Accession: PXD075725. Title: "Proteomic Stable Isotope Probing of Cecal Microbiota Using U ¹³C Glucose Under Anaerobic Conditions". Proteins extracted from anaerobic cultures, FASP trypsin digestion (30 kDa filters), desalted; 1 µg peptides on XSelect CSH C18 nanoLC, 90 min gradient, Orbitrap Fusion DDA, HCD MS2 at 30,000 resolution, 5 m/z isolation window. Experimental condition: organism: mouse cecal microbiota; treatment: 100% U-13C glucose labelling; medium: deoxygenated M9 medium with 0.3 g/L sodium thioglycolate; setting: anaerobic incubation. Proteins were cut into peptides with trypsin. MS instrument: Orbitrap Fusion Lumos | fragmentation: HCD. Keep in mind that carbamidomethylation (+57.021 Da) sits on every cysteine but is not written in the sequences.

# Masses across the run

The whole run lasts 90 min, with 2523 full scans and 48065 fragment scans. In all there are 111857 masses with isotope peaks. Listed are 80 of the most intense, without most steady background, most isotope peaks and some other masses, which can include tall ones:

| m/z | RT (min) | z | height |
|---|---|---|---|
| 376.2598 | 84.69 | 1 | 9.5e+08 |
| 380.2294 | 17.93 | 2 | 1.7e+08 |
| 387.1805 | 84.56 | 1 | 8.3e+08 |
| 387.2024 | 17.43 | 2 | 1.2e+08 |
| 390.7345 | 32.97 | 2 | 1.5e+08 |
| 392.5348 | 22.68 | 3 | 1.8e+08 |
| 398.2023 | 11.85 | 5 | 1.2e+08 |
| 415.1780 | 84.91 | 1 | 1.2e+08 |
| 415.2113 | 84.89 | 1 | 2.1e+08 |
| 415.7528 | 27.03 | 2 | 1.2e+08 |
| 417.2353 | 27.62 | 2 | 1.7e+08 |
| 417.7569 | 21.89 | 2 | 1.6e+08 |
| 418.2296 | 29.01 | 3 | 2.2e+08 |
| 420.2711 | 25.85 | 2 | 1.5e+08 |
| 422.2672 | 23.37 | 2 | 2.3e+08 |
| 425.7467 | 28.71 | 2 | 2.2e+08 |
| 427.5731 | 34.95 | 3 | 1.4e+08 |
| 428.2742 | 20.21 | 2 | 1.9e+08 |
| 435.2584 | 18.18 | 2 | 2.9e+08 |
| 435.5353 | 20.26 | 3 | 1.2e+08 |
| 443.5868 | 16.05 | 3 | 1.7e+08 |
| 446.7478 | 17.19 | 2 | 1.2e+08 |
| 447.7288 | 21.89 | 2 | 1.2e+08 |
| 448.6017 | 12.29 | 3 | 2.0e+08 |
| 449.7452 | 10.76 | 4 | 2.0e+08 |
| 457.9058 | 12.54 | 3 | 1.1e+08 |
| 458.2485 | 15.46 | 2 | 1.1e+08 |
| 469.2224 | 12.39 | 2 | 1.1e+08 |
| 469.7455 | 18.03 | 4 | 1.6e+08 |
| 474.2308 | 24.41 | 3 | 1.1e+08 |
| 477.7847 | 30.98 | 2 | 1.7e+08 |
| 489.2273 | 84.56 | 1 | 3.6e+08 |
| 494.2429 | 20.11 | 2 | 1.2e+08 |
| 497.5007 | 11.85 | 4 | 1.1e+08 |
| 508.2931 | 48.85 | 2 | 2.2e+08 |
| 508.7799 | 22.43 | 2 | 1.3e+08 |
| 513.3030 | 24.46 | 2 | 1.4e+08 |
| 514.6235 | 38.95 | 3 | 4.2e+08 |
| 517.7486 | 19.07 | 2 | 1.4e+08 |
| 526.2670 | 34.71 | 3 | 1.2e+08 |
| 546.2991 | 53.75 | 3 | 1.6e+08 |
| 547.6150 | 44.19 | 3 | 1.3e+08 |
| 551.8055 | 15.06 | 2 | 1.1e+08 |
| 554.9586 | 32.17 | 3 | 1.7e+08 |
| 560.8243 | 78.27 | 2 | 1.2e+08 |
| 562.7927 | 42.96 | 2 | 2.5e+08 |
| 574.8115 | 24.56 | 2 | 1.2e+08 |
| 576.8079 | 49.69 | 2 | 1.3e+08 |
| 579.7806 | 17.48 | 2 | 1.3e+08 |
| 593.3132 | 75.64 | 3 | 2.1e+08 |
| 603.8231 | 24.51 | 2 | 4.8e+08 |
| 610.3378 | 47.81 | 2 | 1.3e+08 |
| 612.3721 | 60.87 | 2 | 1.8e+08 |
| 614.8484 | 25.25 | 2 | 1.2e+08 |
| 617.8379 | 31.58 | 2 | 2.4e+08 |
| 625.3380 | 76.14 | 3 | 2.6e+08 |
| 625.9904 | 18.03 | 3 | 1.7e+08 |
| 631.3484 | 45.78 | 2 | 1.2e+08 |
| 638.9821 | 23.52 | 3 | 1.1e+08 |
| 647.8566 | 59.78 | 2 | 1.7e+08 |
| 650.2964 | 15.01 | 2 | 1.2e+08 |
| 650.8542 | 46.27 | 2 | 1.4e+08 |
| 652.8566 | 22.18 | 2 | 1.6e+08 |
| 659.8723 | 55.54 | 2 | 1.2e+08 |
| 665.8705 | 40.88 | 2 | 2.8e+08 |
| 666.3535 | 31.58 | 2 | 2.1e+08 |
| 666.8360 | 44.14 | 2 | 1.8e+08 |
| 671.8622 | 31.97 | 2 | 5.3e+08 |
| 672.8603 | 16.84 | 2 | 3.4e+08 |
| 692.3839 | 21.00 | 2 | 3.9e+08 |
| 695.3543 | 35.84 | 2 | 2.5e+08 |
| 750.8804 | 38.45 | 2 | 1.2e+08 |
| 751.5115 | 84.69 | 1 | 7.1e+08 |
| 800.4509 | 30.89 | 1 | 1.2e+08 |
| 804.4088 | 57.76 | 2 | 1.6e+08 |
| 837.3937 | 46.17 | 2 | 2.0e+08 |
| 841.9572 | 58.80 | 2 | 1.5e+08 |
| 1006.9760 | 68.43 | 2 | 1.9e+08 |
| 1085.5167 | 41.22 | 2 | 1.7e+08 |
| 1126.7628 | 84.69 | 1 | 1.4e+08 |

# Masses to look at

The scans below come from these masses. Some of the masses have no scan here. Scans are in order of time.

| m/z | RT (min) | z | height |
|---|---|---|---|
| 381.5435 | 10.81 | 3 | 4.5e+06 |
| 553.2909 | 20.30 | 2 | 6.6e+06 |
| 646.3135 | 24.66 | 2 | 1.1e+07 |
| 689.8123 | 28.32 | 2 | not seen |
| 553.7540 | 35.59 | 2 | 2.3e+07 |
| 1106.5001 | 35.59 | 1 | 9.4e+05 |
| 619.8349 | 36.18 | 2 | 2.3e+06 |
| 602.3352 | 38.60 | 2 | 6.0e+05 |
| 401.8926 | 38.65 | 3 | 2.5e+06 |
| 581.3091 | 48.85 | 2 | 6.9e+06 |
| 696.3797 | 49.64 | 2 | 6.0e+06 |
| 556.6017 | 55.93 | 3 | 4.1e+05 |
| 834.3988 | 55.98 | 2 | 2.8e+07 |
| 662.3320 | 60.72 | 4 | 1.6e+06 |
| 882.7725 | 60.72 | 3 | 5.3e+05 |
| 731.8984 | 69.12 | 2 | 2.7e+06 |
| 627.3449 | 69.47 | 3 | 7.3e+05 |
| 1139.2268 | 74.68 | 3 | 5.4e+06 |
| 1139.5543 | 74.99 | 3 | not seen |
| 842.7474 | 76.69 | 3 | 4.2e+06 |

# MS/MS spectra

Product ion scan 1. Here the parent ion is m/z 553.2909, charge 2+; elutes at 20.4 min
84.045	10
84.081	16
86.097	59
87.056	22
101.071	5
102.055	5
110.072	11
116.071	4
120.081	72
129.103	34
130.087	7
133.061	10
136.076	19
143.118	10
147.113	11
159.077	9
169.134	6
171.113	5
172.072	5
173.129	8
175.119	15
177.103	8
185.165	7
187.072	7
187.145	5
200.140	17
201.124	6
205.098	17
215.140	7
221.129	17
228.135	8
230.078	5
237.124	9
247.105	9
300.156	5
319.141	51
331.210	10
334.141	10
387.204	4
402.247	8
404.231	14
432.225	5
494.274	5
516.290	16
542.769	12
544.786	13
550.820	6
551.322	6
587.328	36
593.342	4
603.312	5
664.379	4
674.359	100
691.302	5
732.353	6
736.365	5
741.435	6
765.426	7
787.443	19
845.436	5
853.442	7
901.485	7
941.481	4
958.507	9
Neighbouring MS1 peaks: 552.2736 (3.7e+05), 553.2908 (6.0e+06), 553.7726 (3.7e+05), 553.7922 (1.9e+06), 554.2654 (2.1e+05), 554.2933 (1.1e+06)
What each peak is:
- 674.359: y7
- 120.081: immonium F
- 86.097: immonium L/I
- 319.141: b3
- 587.328: y6
- 87.056: immonium N
- 787.443: y8
- 200.140: internal-NL-CO
- 205.098: b2
- 516.290: y5
- 175.119: y1
- 404.231: a4
- 331.210: y3
- 159.077: internal-SA
- 958.507: y10
- 228.135: internal-NL
- 402.247: y4
- 173.129: internal-LS-CO
- 177.103: a2
- 901.485: y9
- 201.124: internal-LS
- 432.225: b4
- 172.072: internal-GN
- 941.481: y10-NH3
ID: FGNLSANAGVR (secure, 99%)

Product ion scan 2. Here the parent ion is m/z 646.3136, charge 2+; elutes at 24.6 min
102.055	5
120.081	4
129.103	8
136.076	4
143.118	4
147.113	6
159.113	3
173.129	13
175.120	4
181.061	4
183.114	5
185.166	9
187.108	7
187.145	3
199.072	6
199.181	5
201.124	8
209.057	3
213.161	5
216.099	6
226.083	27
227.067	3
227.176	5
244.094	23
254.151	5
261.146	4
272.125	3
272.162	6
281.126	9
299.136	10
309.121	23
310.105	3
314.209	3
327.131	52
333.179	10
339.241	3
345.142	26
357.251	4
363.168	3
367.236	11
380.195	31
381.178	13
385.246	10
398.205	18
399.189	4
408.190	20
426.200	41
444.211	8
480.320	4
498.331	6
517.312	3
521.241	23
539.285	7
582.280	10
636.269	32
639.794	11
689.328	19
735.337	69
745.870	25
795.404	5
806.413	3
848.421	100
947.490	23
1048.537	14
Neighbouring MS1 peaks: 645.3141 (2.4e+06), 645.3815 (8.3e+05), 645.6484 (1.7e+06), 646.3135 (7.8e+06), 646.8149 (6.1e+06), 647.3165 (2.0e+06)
What each peak is:
- 848.421: y8
- 735.337: y7
- 327.131: b3-H2O
- 426.200: b4-H2O
- 636.269: y6
- 226.083: b2-H2O
- 345.142: b3
- 947.490: y9
- 244.094: b2
- 521.241: y5
- 1048.537: y10
- 173.129: internal-TV-CO
- 333.179: y3
- 185.166: internal-VI-CO
- 444.211: b4
- 129.103: y1-H2O
- 201.124: internal-TV
- 539.285: b5-H2O
- 216.099: a2
- 147.113: y1
- 183.114: internal-TV-H2O
- 213.161: internal-VI
- 102.055: a1
- 227.067: b2-NH3
- 314.209: internal-TVI
- 272.125: internal-VDG
ID: ENTVIVDGMGEK (secure, 99%)

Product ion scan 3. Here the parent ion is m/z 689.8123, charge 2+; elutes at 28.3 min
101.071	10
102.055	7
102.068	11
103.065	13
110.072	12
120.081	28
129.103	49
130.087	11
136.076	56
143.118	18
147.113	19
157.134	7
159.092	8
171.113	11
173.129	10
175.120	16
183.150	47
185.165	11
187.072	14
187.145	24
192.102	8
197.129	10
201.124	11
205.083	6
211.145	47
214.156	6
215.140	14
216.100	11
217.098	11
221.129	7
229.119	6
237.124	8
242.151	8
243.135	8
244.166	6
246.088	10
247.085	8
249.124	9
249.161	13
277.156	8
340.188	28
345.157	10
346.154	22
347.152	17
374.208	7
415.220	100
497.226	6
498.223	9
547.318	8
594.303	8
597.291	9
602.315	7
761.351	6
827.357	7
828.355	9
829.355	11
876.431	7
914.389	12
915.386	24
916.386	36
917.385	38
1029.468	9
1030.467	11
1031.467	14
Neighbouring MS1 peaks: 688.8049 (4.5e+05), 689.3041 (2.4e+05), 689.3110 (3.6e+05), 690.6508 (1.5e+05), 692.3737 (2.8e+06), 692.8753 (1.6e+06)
What each peak is: none made
ID: no confident match

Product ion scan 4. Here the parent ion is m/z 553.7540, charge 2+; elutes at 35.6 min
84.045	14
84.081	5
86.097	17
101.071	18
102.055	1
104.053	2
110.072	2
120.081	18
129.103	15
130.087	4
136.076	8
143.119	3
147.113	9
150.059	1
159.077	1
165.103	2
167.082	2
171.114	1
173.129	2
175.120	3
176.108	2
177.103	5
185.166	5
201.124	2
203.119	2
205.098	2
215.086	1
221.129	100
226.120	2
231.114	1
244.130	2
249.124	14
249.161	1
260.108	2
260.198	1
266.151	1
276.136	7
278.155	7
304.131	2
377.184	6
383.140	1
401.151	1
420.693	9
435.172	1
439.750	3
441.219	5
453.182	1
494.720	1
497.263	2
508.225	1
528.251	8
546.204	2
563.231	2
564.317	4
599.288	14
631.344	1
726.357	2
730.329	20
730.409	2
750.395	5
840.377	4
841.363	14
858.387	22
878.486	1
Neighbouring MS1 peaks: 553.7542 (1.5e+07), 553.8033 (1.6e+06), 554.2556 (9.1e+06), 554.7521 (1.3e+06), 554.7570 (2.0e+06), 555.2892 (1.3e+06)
What each peak is:
- 221.129: a2
- 858.387: y7
- 730.329: y6
- 101.071: immonium Q
- 120.081: immonium F
- 129.103: y1-H2O
- 249.124: b2
- 841.363: y7-NH3
- 84.045: immonium Q-NH3
- 599.288: y5
- 147.113: y1
- 420.693: y7-H2O 2+
- 528.251: y4
- 136.076: immonium Y
- 276.136: internal-FQ
- 278.155: y2
- 377.184: b3
- 441.219: y3
- 84.081: immonium K-NH3
- 130.087: y1-NH3
- 840.377: y7-H2O
- 104.053: immonium M
- 260.108: internal-QM
- 508.225: b4
- 453.182: internal-MASY
- 494.720: y8-NH3 2+
- 159.077: internal-AS
- 231.114: b2-H2O
ID: TFQMASYMK (secure, 99%)

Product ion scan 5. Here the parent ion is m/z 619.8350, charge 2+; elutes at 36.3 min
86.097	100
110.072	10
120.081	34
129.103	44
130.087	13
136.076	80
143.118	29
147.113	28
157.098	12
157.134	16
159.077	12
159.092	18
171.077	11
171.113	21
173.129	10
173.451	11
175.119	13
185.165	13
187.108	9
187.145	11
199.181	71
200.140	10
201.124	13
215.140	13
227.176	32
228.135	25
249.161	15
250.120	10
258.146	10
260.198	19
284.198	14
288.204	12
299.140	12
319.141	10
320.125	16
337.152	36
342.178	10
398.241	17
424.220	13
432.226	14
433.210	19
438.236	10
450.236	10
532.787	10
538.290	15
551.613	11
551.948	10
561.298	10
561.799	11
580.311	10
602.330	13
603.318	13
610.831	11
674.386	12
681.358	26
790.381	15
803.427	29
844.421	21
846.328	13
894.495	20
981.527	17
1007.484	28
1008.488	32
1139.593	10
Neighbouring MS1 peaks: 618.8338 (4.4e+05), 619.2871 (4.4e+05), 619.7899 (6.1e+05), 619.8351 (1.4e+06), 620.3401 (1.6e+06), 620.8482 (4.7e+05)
What each peak is:
- 86.097: immonium L/I
- 136.076: immonium Y
- 129.103: a2
- 147.113: y1
- 894.495: y8
- 260.198: y2
- 981.527: y9
- 538.290: y4
- 130.087: y1-NH3
- 157.098: b2
- 561.799: y11-H2O 2+ isotope
- 610.831: precursor-H2O 2+
- 561.298: y11-H2O 2+
- 1139.593: y11
- 258.146: b3
- 532.787: y10-H2O 2+
ID: VGTSGSLVYDLK (secure, 99%)

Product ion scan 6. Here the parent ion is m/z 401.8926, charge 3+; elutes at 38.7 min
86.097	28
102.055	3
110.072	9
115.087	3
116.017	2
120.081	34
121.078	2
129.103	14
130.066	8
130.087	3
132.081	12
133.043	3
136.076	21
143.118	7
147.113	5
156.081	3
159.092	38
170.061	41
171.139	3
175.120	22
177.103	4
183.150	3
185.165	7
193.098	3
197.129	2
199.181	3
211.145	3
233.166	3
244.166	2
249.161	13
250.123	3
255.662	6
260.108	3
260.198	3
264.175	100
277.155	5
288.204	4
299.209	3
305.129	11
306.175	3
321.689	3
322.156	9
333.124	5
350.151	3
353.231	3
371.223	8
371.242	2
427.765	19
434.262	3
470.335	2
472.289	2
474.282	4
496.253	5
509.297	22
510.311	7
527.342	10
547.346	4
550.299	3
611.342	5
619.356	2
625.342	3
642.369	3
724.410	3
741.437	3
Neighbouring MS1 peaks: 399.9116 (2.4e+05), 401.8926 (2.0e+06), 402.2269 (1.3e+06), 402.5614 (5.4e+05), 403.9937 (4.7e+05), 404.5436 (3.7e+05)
What each peak is:
- 264.175: y4 2+
- 159.092: immonium W
- 86.097: immonium L/I
- 509.297: y8 2+
- 175.120: y1
- 136.076: immonium Y
- 427.765: y7 2+
- 249.161: internal-YI-CO
- 527.342: y4
- 322.156: a2
- 371.223: y6 2+
- 510.311: y4-NH3
- 255.662: y4-NH3 2+
- 277.155: internal-YI
- 642.369: y5
- 321.689: y5 2+
- 724.410: y6-NH3
- 625.342: y5-NH3
- 741.437: y6
- 353.231: internal-PVR
- 350.151: b2
- 197.129: internal-PV
ID: WYIVDPVRR (secure, 99%)

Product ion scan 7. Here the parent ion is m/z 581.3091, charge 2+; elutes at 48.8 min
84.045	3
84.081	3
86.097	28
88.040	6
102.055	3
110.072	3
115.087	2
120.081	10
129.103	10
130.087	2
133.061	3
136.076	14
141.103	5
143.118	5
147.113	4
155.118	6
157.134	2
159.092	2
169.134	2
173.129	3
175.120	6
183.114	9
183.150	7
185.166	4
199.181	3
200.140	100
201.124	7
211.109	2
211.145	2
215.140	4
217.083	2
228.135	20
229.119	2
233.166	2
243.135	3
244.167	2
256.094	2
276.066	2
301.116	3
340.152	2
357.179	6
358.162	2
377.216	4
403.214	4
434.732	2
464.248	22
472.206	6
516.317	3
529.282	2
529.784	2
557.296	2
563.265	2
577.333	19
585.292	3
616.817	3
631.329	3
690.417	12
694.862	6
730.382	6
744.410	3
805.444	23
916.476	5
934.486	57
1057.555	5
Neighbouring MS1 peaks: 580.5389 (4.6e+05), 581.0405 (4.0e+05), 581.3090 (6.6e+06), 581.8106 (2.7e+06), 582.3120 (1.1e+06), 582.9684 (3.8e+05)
What each peak is:
- 200.140: a2
- 934.486: y8
- 86.097: immonium L/I
- 805.444: y7
- 464.248: y4
- 228.135: b2
- 577.333: y5
- 690.417: y6
- 183.114: internal-LS-H2O
- 201.124: internal-LS
- 472.206: b4
- 175.120: y1
- 88.040: immonium D
- 357.179: b3
- 916.476: y8-H2O
- 377.216: y3
- 215.140: internal-IE-CO
- 243.135: internal-IE
- 102.055: immonium E
- 84.045: immonium E-H2O
- 173.129: internal-LS-CO
- 585.292: b5
- 358.162: internal-IED
- 229.119: internal-DL
- 340.152: b3-NH3
- 557.296: a5
- 211.109: b2-NH3
ID: NIEDLLSTTR (secure, 99%)

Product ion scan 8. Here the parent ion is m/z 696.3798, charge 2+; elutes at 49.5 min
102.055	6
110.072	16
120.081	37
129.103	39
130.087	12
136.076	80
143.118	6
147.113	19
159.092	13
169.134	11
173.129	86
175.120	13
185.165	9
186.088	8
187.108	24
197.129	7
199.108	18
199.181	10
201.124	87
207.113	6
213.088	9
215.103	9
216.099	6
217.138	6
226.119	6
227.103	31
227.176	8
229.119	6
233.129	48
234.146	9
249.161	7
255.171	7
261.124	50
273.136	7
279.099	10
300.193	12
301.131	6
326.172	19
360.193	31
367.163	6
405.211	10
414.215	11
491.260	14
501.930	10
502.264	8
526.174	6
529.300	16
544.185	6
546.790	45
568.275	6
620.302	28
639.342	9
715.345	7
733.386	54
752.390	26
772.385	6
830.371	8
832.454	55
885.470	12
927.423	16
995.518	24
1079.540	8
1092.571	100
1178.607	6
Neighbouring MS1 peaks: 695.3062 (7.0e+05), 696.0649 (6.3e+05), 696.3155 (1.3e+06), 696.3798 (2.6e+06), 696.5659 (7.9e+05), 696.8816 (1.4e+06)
What each peak is:
- 1092.571: y9
- 201.124: b2
- 173.129: a2
- 136.076: immonium Y
- 832.454: y7
- 733.386: y6
- 261.124: internal-PY
- 233.129: internal-PY-CO
- 546.790: y9 2+
- 360.193: internal-VPY
- 620.302: y5
- 995.518: y8
- 491.260: y4
- 175.120: y1
- 300.193: b3
- 169.134: internal-VP-CO
- 197.129: internal-VP
- 102.055: immonium E
ID: SLVPYVIEQTSR (secure, 99%)
Probable co-eluting peptide: YLHYCGFNTPDFYSGNK (3+), giving y1 147.113, y4 405.211, b3 414.215, y5 568.275, y6 715.345, y7 830.371, y8 927.423

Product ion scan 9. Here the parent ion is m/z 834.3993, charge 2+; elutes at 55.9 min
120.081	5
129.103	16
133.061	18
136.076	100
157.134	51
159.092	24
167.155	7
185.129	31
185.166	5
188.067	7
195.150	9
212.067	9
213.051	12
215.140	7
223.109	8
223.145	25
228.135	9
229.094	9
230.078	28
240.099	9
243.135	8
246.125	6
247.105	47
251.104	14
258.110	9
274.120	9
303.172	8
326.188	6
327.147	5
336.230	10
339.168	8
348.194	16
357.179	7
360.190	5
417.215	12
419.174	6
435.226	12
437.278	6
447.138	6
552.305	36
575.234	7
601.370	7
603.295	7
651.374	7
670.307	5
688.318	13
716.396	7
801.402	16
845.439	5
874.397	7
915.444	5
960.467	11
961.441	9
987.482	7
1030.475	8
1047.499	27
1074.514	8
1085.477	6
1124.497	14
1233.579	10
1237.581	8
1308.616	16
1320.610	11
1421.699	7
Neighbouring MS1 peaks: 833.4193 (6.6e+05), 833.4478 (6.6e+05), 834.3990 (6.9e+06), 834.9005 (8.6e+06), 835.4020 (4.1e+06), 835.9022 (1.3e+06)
What each peak is:
- 136.076: immonium Y
- 157.134: a2
- 247.105: y2
- 185.129: b2
- 230.078: y2-NH3
- 1047.499: y9
- 159.092: immonium W
- 133.061: y1
- 1308.616: b11
- 348.194: b3
- 251.104: internal-YS
- 435.226: b4
- 417.215: b4-H2O
- 1320.610: y11
- 960.467: y8
- 1233.579: y10
- 274.120: internal-SW
- 229.094: y2-H2O
- 228.135: internal-IN
- 223.109: internal-YS-CO
- 1030.475: y9-NH3
- 603.295: b5-H2O
- 601.370: y5
- 1421.699: b12
- 716.396: y6
- 246.125: internal-SW-CO
- 447.138: internal-SDED
- 360.190: y3
- 845.439: y7
ID: ALYSWSDEDKLINN (secure, 99%)

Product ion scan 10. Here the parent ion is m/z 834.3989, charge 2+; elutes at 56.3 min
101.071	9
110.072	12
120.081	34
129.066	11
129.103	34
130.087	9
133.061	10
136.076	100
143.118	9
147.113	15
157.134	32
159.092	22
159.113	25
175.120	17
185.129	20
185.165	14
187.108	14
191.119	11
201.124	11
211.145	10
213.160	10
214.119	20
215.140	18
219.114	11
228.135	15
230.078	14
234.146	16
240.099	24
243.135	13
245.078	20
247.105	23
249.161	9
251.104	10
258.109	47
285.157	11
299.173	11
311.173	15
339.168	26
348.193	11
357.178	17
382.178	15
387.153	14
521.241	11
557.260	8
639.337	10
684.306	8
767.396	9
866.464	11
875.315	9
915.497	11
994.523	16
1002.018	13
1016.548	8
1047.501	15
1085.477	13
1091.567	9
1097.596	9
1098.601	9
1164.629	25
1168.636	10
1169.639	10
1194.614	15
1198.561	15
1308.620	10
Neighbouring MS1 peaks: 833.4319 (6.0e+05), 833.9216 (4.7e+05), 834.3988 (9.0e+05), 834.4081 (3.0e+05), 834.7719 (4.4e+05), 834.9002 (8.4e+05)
Same precursor as scan 9 and at about the same time. The peaks in common include scan 9's b2, b3, b11, y1, y2 and y9.
What each peak is:
- 136.076: immonium Y
- 157.134: a2
- 247.105: y2
- 159.092: immonium W
- 185.129: b2
- 1047.501: y9
- 230.078: y2-NH3
- 348.193: b3
- 133.061: y1
- 1308.620: b11
ID: ALYSWSDEDKLINN (probable, 90%)

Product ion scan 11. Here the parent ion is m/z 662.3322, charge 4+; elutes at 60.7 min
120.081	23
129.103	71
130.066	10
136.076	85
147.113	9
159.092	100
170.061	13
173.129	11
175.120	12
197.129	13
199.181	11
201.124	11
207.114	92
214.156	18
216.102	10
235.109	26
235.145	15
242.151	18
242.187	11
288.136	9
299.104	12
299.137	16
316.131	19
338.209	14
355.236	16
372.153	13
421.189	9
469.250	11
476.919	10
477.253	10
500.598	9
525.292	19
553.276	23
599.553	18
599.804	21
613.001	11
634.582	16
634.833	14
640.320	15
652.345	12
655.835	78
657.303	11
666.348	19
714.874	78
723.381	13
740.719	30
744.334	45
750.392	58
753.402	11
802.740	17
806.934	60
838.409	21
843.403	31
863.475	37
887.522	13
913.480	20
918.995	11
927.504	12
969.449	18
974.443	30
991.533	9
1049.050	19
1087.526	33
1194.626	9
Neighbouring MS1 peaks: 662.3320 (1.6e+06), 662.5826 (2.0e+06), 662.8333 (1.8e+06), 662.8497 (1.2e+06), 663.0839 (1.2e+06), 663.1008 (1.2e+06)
What each peak is:
- 159.092: immonium W
- 207.114: a2
- 136.076: immonium Y
- 714.874: y12 2+
- 806.934: y14 2+
- 750.392: y13 2+
- 863.475: y15 2+
- 235.109: b2
- 316.131: internal-WE
- 525.292: y4
- 666.348: y11 2+
- 1049.050: y19 2+
- 242.151: internal-QI
- 214.156: internal-QI-CO
- 355.236: internal-QII
- 640.320: y5
- 372.153: internal-DGAQ
- 175.120: y1
- 927.504: y16 2+
- 753.402: y6
- 918.995: y16-NH3 2+
- 477.253: y12 3+ isotope
- 476.919: y12 3+
- 288.136: internal-WE-CO
- 500.598: y13 3+
- 421.189: b3
- 1194.626: y10
- 991.533: y18 2+
ID: AYWEDGAQIIAPHDVNIIDHVNR (secure, 99%)

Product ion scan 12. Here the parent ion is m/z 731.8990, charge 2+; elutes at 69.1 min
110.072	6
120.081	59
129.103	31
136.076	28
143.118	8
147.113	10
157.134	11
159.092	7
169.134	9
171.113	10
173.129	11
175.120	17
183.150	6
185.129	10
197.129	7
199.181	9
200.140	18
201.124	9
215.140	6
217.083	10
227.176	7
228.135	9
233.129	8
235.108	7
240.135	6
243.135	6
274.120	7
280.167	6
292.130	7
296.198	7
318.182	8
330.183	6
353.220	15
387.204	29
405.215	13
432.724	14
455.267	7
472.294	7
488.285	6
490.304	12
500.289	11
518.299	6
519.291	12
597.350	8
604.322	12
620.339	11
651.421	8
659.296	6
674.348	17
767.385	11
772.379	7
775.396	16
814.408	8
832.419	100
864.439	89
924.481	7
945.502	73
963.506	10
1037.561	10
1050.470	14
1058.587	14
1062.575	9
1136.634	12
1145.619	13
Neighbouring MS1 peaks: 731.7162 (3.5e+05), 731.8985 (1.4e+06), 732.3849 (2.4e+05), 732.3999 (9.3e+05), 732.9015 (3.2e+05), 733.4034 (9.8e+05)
What each peak is:
- 832.419: y8
- 945.502: y9
- 120.081: immonium F
- 387.204: b4-H2O
- 175.120: y1
- 674.348: y6
- 775.396: y7
- 1058.587: y10
- 405.215: b4
- 1145.619: y11
- 490.304: a5
- 157.134: internal-LA-CO
- 173.129: internal-SI-CO
- 500.289: b5-H2O
- 171.113: b2
- 185.129: internal-LA
- 199.181: internal-IL-CO
- 201.124: internal-SI
- 143.118: a2
- 318.182: b3
- 814.408: y8-H2O
- 235.108: internal-FS
- 274.120: internal-GFS-H2O
- 227.176: internal-IL
- 292.130: internal-GFS
- 215.140: internal-EL-CO
- 243.135: internal-EL
- 518.299: b5
- 488.285: y4
ID: LGFSILGTGEELAR (secure, 99%)

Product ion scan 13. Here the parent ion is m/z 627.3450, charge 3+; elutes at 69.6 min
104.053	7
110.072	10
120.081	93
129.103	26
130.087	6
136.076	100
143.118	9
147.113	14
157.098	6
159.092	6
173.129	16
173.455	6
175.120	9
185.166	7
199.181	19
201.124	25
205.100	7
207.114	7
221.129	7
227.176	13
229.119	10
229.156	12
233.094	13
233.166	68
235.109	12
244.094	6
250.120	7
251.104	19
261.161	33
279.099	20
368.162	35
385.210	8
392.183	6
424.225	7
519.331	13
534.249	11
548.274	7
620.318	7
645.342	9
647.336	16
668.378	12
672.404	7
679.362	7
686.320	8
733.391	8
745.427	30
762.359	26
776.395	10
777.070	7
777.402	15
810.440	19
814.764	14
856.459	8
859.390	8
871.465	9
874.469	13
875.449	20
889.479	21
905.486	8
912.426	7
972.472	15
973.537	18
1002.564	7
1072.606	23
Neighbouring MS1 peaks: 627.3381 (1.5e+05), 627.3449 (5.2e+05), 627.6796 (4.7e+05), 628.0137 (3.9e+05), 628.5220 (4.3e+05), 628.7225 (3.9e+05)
What each peak is:
- 136.076: immonium Y
- 120.081: immonium F
- 233.166: a2
- 261.161: b2
- 745.427: y6
- 129.103: y1-H2O
- 201.124: internal-DL-CO
- 1072.606: y9
- 889.479: b8-H2O
- 279.099: internal-YD
- 810.440: y14 2+
- 251.104: internal-YD-CO
- 973.537: y8
- 147.113: y1
- 519.331: y4
- 874.469: y7
- 229.119: internal-DL
- 385.210: internal-DLGV
- 856.459: y7-H2O
- 424.225: b3
- 392.183: internal-LYD
- 130.087: y1-NH3
- 157.098: internal-GV
ID: FLYDLGVVVEPEPFKK (secure, 99%)

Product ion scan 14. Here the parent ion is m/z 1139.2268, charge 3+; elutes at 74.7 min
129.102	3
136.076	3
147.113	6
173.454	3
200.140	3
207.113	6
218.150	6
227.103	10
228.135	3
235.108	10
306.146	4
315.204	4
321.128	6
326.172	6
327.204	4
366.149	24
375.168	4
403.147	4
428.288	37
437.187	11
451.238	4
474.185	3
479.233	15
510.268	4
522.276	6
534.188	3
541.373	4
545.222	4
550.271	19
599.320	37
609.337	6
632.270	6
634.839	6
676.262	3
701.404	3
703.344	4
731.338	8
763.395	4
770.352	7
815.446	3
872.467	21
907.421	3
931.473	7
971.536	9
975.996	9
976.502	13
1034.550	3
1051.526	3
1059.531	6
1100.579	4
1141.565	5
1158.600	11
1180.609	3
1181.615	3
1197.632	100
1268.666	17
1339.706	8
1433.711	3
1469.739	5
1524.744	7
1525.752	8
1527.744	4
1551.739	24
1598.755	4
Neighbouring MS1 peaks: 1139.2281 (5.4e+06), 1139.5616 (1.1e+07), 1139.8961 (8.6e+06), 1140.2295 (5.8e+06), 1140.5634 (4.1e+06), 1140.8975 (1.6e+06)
What each peak is:
- 1197.632: y11
- 428.288: y4
- 599.320: y11 2+
- 366.149: b3
- 872.467: y8
- 550.271: b5
- 1268.666: y12
- 479.233: b4
- 1158.600: b11
- 235.108: b2
- 227.103: internal-PE
- 971.536: y9
- 1339.706: y13
- 931.473: b9
- 218.150: y2
- 609.337: internal-PNGLQV
- 634.839: y12 2+
- 326.172: internal-PEV
- 522.276: a5
- 1059.531: b10
- 147.113: y1
- 207.113: a2
- 1141.565: b11-NH3
- 541.373: y5
- 510.268: internal-PNGLQ
- 403.147: internal-SGEE
- 375.168: internal-VMSG
- 451.238: a4
- 1100.579: y10
- 701.404: y6
- 1181.615: y11-NH3 isotope
- 228.135: internal-QV
- 815.446: y7
- 136.076: immonium Y
- 1433.711: y28 2+
- 200.140: y2-H2O
- 1180.609: y11-NH3
- 129.102: y1-H2O
ID: AYMIAPNGLQVGQTVMSGEEAAPEVGNCLPLAK (secure, 99%)

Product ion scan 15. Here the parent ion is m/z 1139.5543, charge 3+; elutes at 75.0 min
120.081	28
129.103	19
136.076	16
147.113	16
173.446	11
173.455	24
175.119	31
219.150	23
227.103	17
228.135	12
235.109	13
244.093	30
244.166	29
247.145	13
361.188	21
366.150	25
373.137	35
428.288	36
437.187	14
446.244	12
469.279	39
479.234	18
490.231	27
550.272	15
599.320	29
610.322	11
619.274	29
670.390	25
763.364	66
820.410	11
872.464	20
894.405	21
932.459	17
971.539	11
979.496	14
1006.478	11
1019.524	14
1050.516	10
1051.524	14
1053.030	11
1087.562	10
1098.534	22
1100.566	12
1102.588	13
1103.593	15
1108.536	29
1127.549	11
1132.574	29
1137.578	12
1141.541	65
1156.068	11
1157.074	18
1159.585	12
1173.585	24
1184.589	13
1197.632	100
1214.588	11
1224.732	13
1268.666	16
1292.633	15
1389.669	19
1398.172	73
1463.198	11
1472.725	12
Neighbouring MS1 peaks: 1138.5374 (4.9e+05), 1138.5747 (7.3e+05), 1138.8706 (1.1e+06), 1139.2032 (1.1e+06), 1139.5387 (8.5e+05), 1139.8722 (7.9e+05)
Compared with scan 14, this peptide measures about 0.98 Da heavier. Shared peaks include scan 14's b5, y1, y4, y8, y9, y11, y11 2+ and y12. Moved by the same mass: that scan's b9 to 932.459, b11 to 1159.585.
What each peak is:
- 1197.632: y11
- 428.288: y4
- 599.320: y11 2+
- 366.150: b3
- 872.464: y8
- 129.103: y1-H2O
- 479.234: b4
- 932.459: b9
- 1268.666: y12
- 147.113: y1
- 136.076: immonium Y
- 550.272: b5
- 235.109: b2
- 1159.585: b11
- 971.539: y9
- 610.322: internal-PN(deam)GLQV
ID: AYMIAPN(deam)GLQVGQTVMSGEEAAPEVGNCLPLAK (probable, 85%); none of these (outside chance, 15%)

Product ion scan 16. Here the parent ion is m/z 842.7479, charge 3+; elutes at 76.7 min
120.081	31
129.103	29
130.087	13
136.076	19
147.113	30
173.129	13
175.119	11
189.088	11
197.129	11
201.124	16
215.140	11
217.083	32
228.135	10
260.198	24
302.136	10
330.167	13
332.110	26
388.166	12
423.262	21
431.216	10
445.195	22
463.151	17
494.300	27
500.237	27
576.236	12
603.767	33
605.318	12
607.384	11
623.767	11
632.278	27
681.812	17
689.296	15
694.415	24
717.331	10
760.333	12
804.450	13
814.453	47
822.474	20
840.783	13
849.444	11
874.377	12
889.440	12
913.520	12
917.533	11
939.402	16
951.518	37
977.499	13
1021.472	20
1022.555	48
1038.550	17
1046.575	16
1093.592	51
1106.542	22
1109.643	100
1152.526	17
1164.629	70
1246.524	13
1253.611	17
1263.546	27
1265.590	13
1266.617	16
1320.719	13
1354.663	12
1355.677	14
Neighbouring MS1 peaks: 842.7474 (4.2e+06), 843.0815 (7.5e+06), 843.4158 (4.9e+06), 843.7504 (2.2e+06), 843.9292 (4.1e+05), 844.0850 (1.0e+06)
What each peak is:
- 1164.629: y11
- 1093.592: y10
- 1022.555: y9
- 951.518: y8
- 120.081: immonium F
- 147.113: y1
- 129.103: y1-H2O
- 1263.546: b13
- 494.300: y4
- 260.198: y2
- 694.415: y6
- 423.262: y3
- 822.474: y7
- 136.076: immonium Y
- 201.124: internal-SI
- 689.296: b7
- 1320.719: y13
- 173.129: internal-SI-CO
- 130.087: y1-NH3
- 1246.524: b13-NH3
- 874.377: b9
- 388.166: b4
- 760.333: b8
- 607.384: y5
- 228.135: internal-AGV
- 302.136: internal-TAE
ID: MGAQTAEANFNAGVAAAEQSIAYLK (secure, 99%)

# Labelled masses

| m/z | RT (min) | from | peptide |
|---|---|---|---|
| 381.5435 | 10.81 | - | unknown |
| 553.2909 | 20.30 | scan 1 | FGNLSANAGVR |
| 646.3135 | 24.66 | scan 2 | ENTVIVDGMGEK |
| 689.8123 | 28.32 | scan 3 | unknown |
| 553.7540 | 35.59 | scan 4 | TFQMASYMK |
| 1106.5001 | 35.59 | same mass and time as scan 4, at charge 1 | TFQMASYMK |
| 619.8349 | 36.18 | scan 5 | VGTSGSLVYDLK |
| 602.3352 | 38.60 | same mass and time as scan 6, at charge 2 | WYIVDPVRR |
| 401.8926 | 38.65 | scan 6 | WYIVDPVRR |
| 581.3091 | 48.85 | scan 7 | NIEDLLSTTR |
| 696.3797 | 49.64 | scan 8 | SLVPYVIEQTSR |
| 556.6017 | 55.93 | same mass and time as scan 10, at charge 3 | ALYSWSDEDKLINN |
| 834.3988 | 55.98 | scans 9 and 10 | ALYSWSDEDKLINN |
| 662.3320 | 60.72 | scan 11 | AYWEDGAQIIAPHDVNIIDHVNR |
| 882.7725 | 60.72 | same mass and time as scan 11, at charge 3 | AYWEDGAQIIAPHDVNIIDHVNR |
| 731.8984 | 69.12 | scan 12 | LGFSILGTGEELAR |
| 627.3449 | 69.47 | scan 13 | FLYDLGVVVEPEPFKK |
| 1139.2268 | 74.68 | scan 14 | AYMIAPNGLQVGQTVMSGEEAAPEVGNCLPLAK |
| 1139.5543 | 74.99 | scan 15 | AYMIAPN(deam)GLQVGQTVMSGEEAAPEVGNCLPLAK |
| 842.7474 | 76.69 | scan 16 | MGAQTAEANFNAGVAAAEQSIAYLK |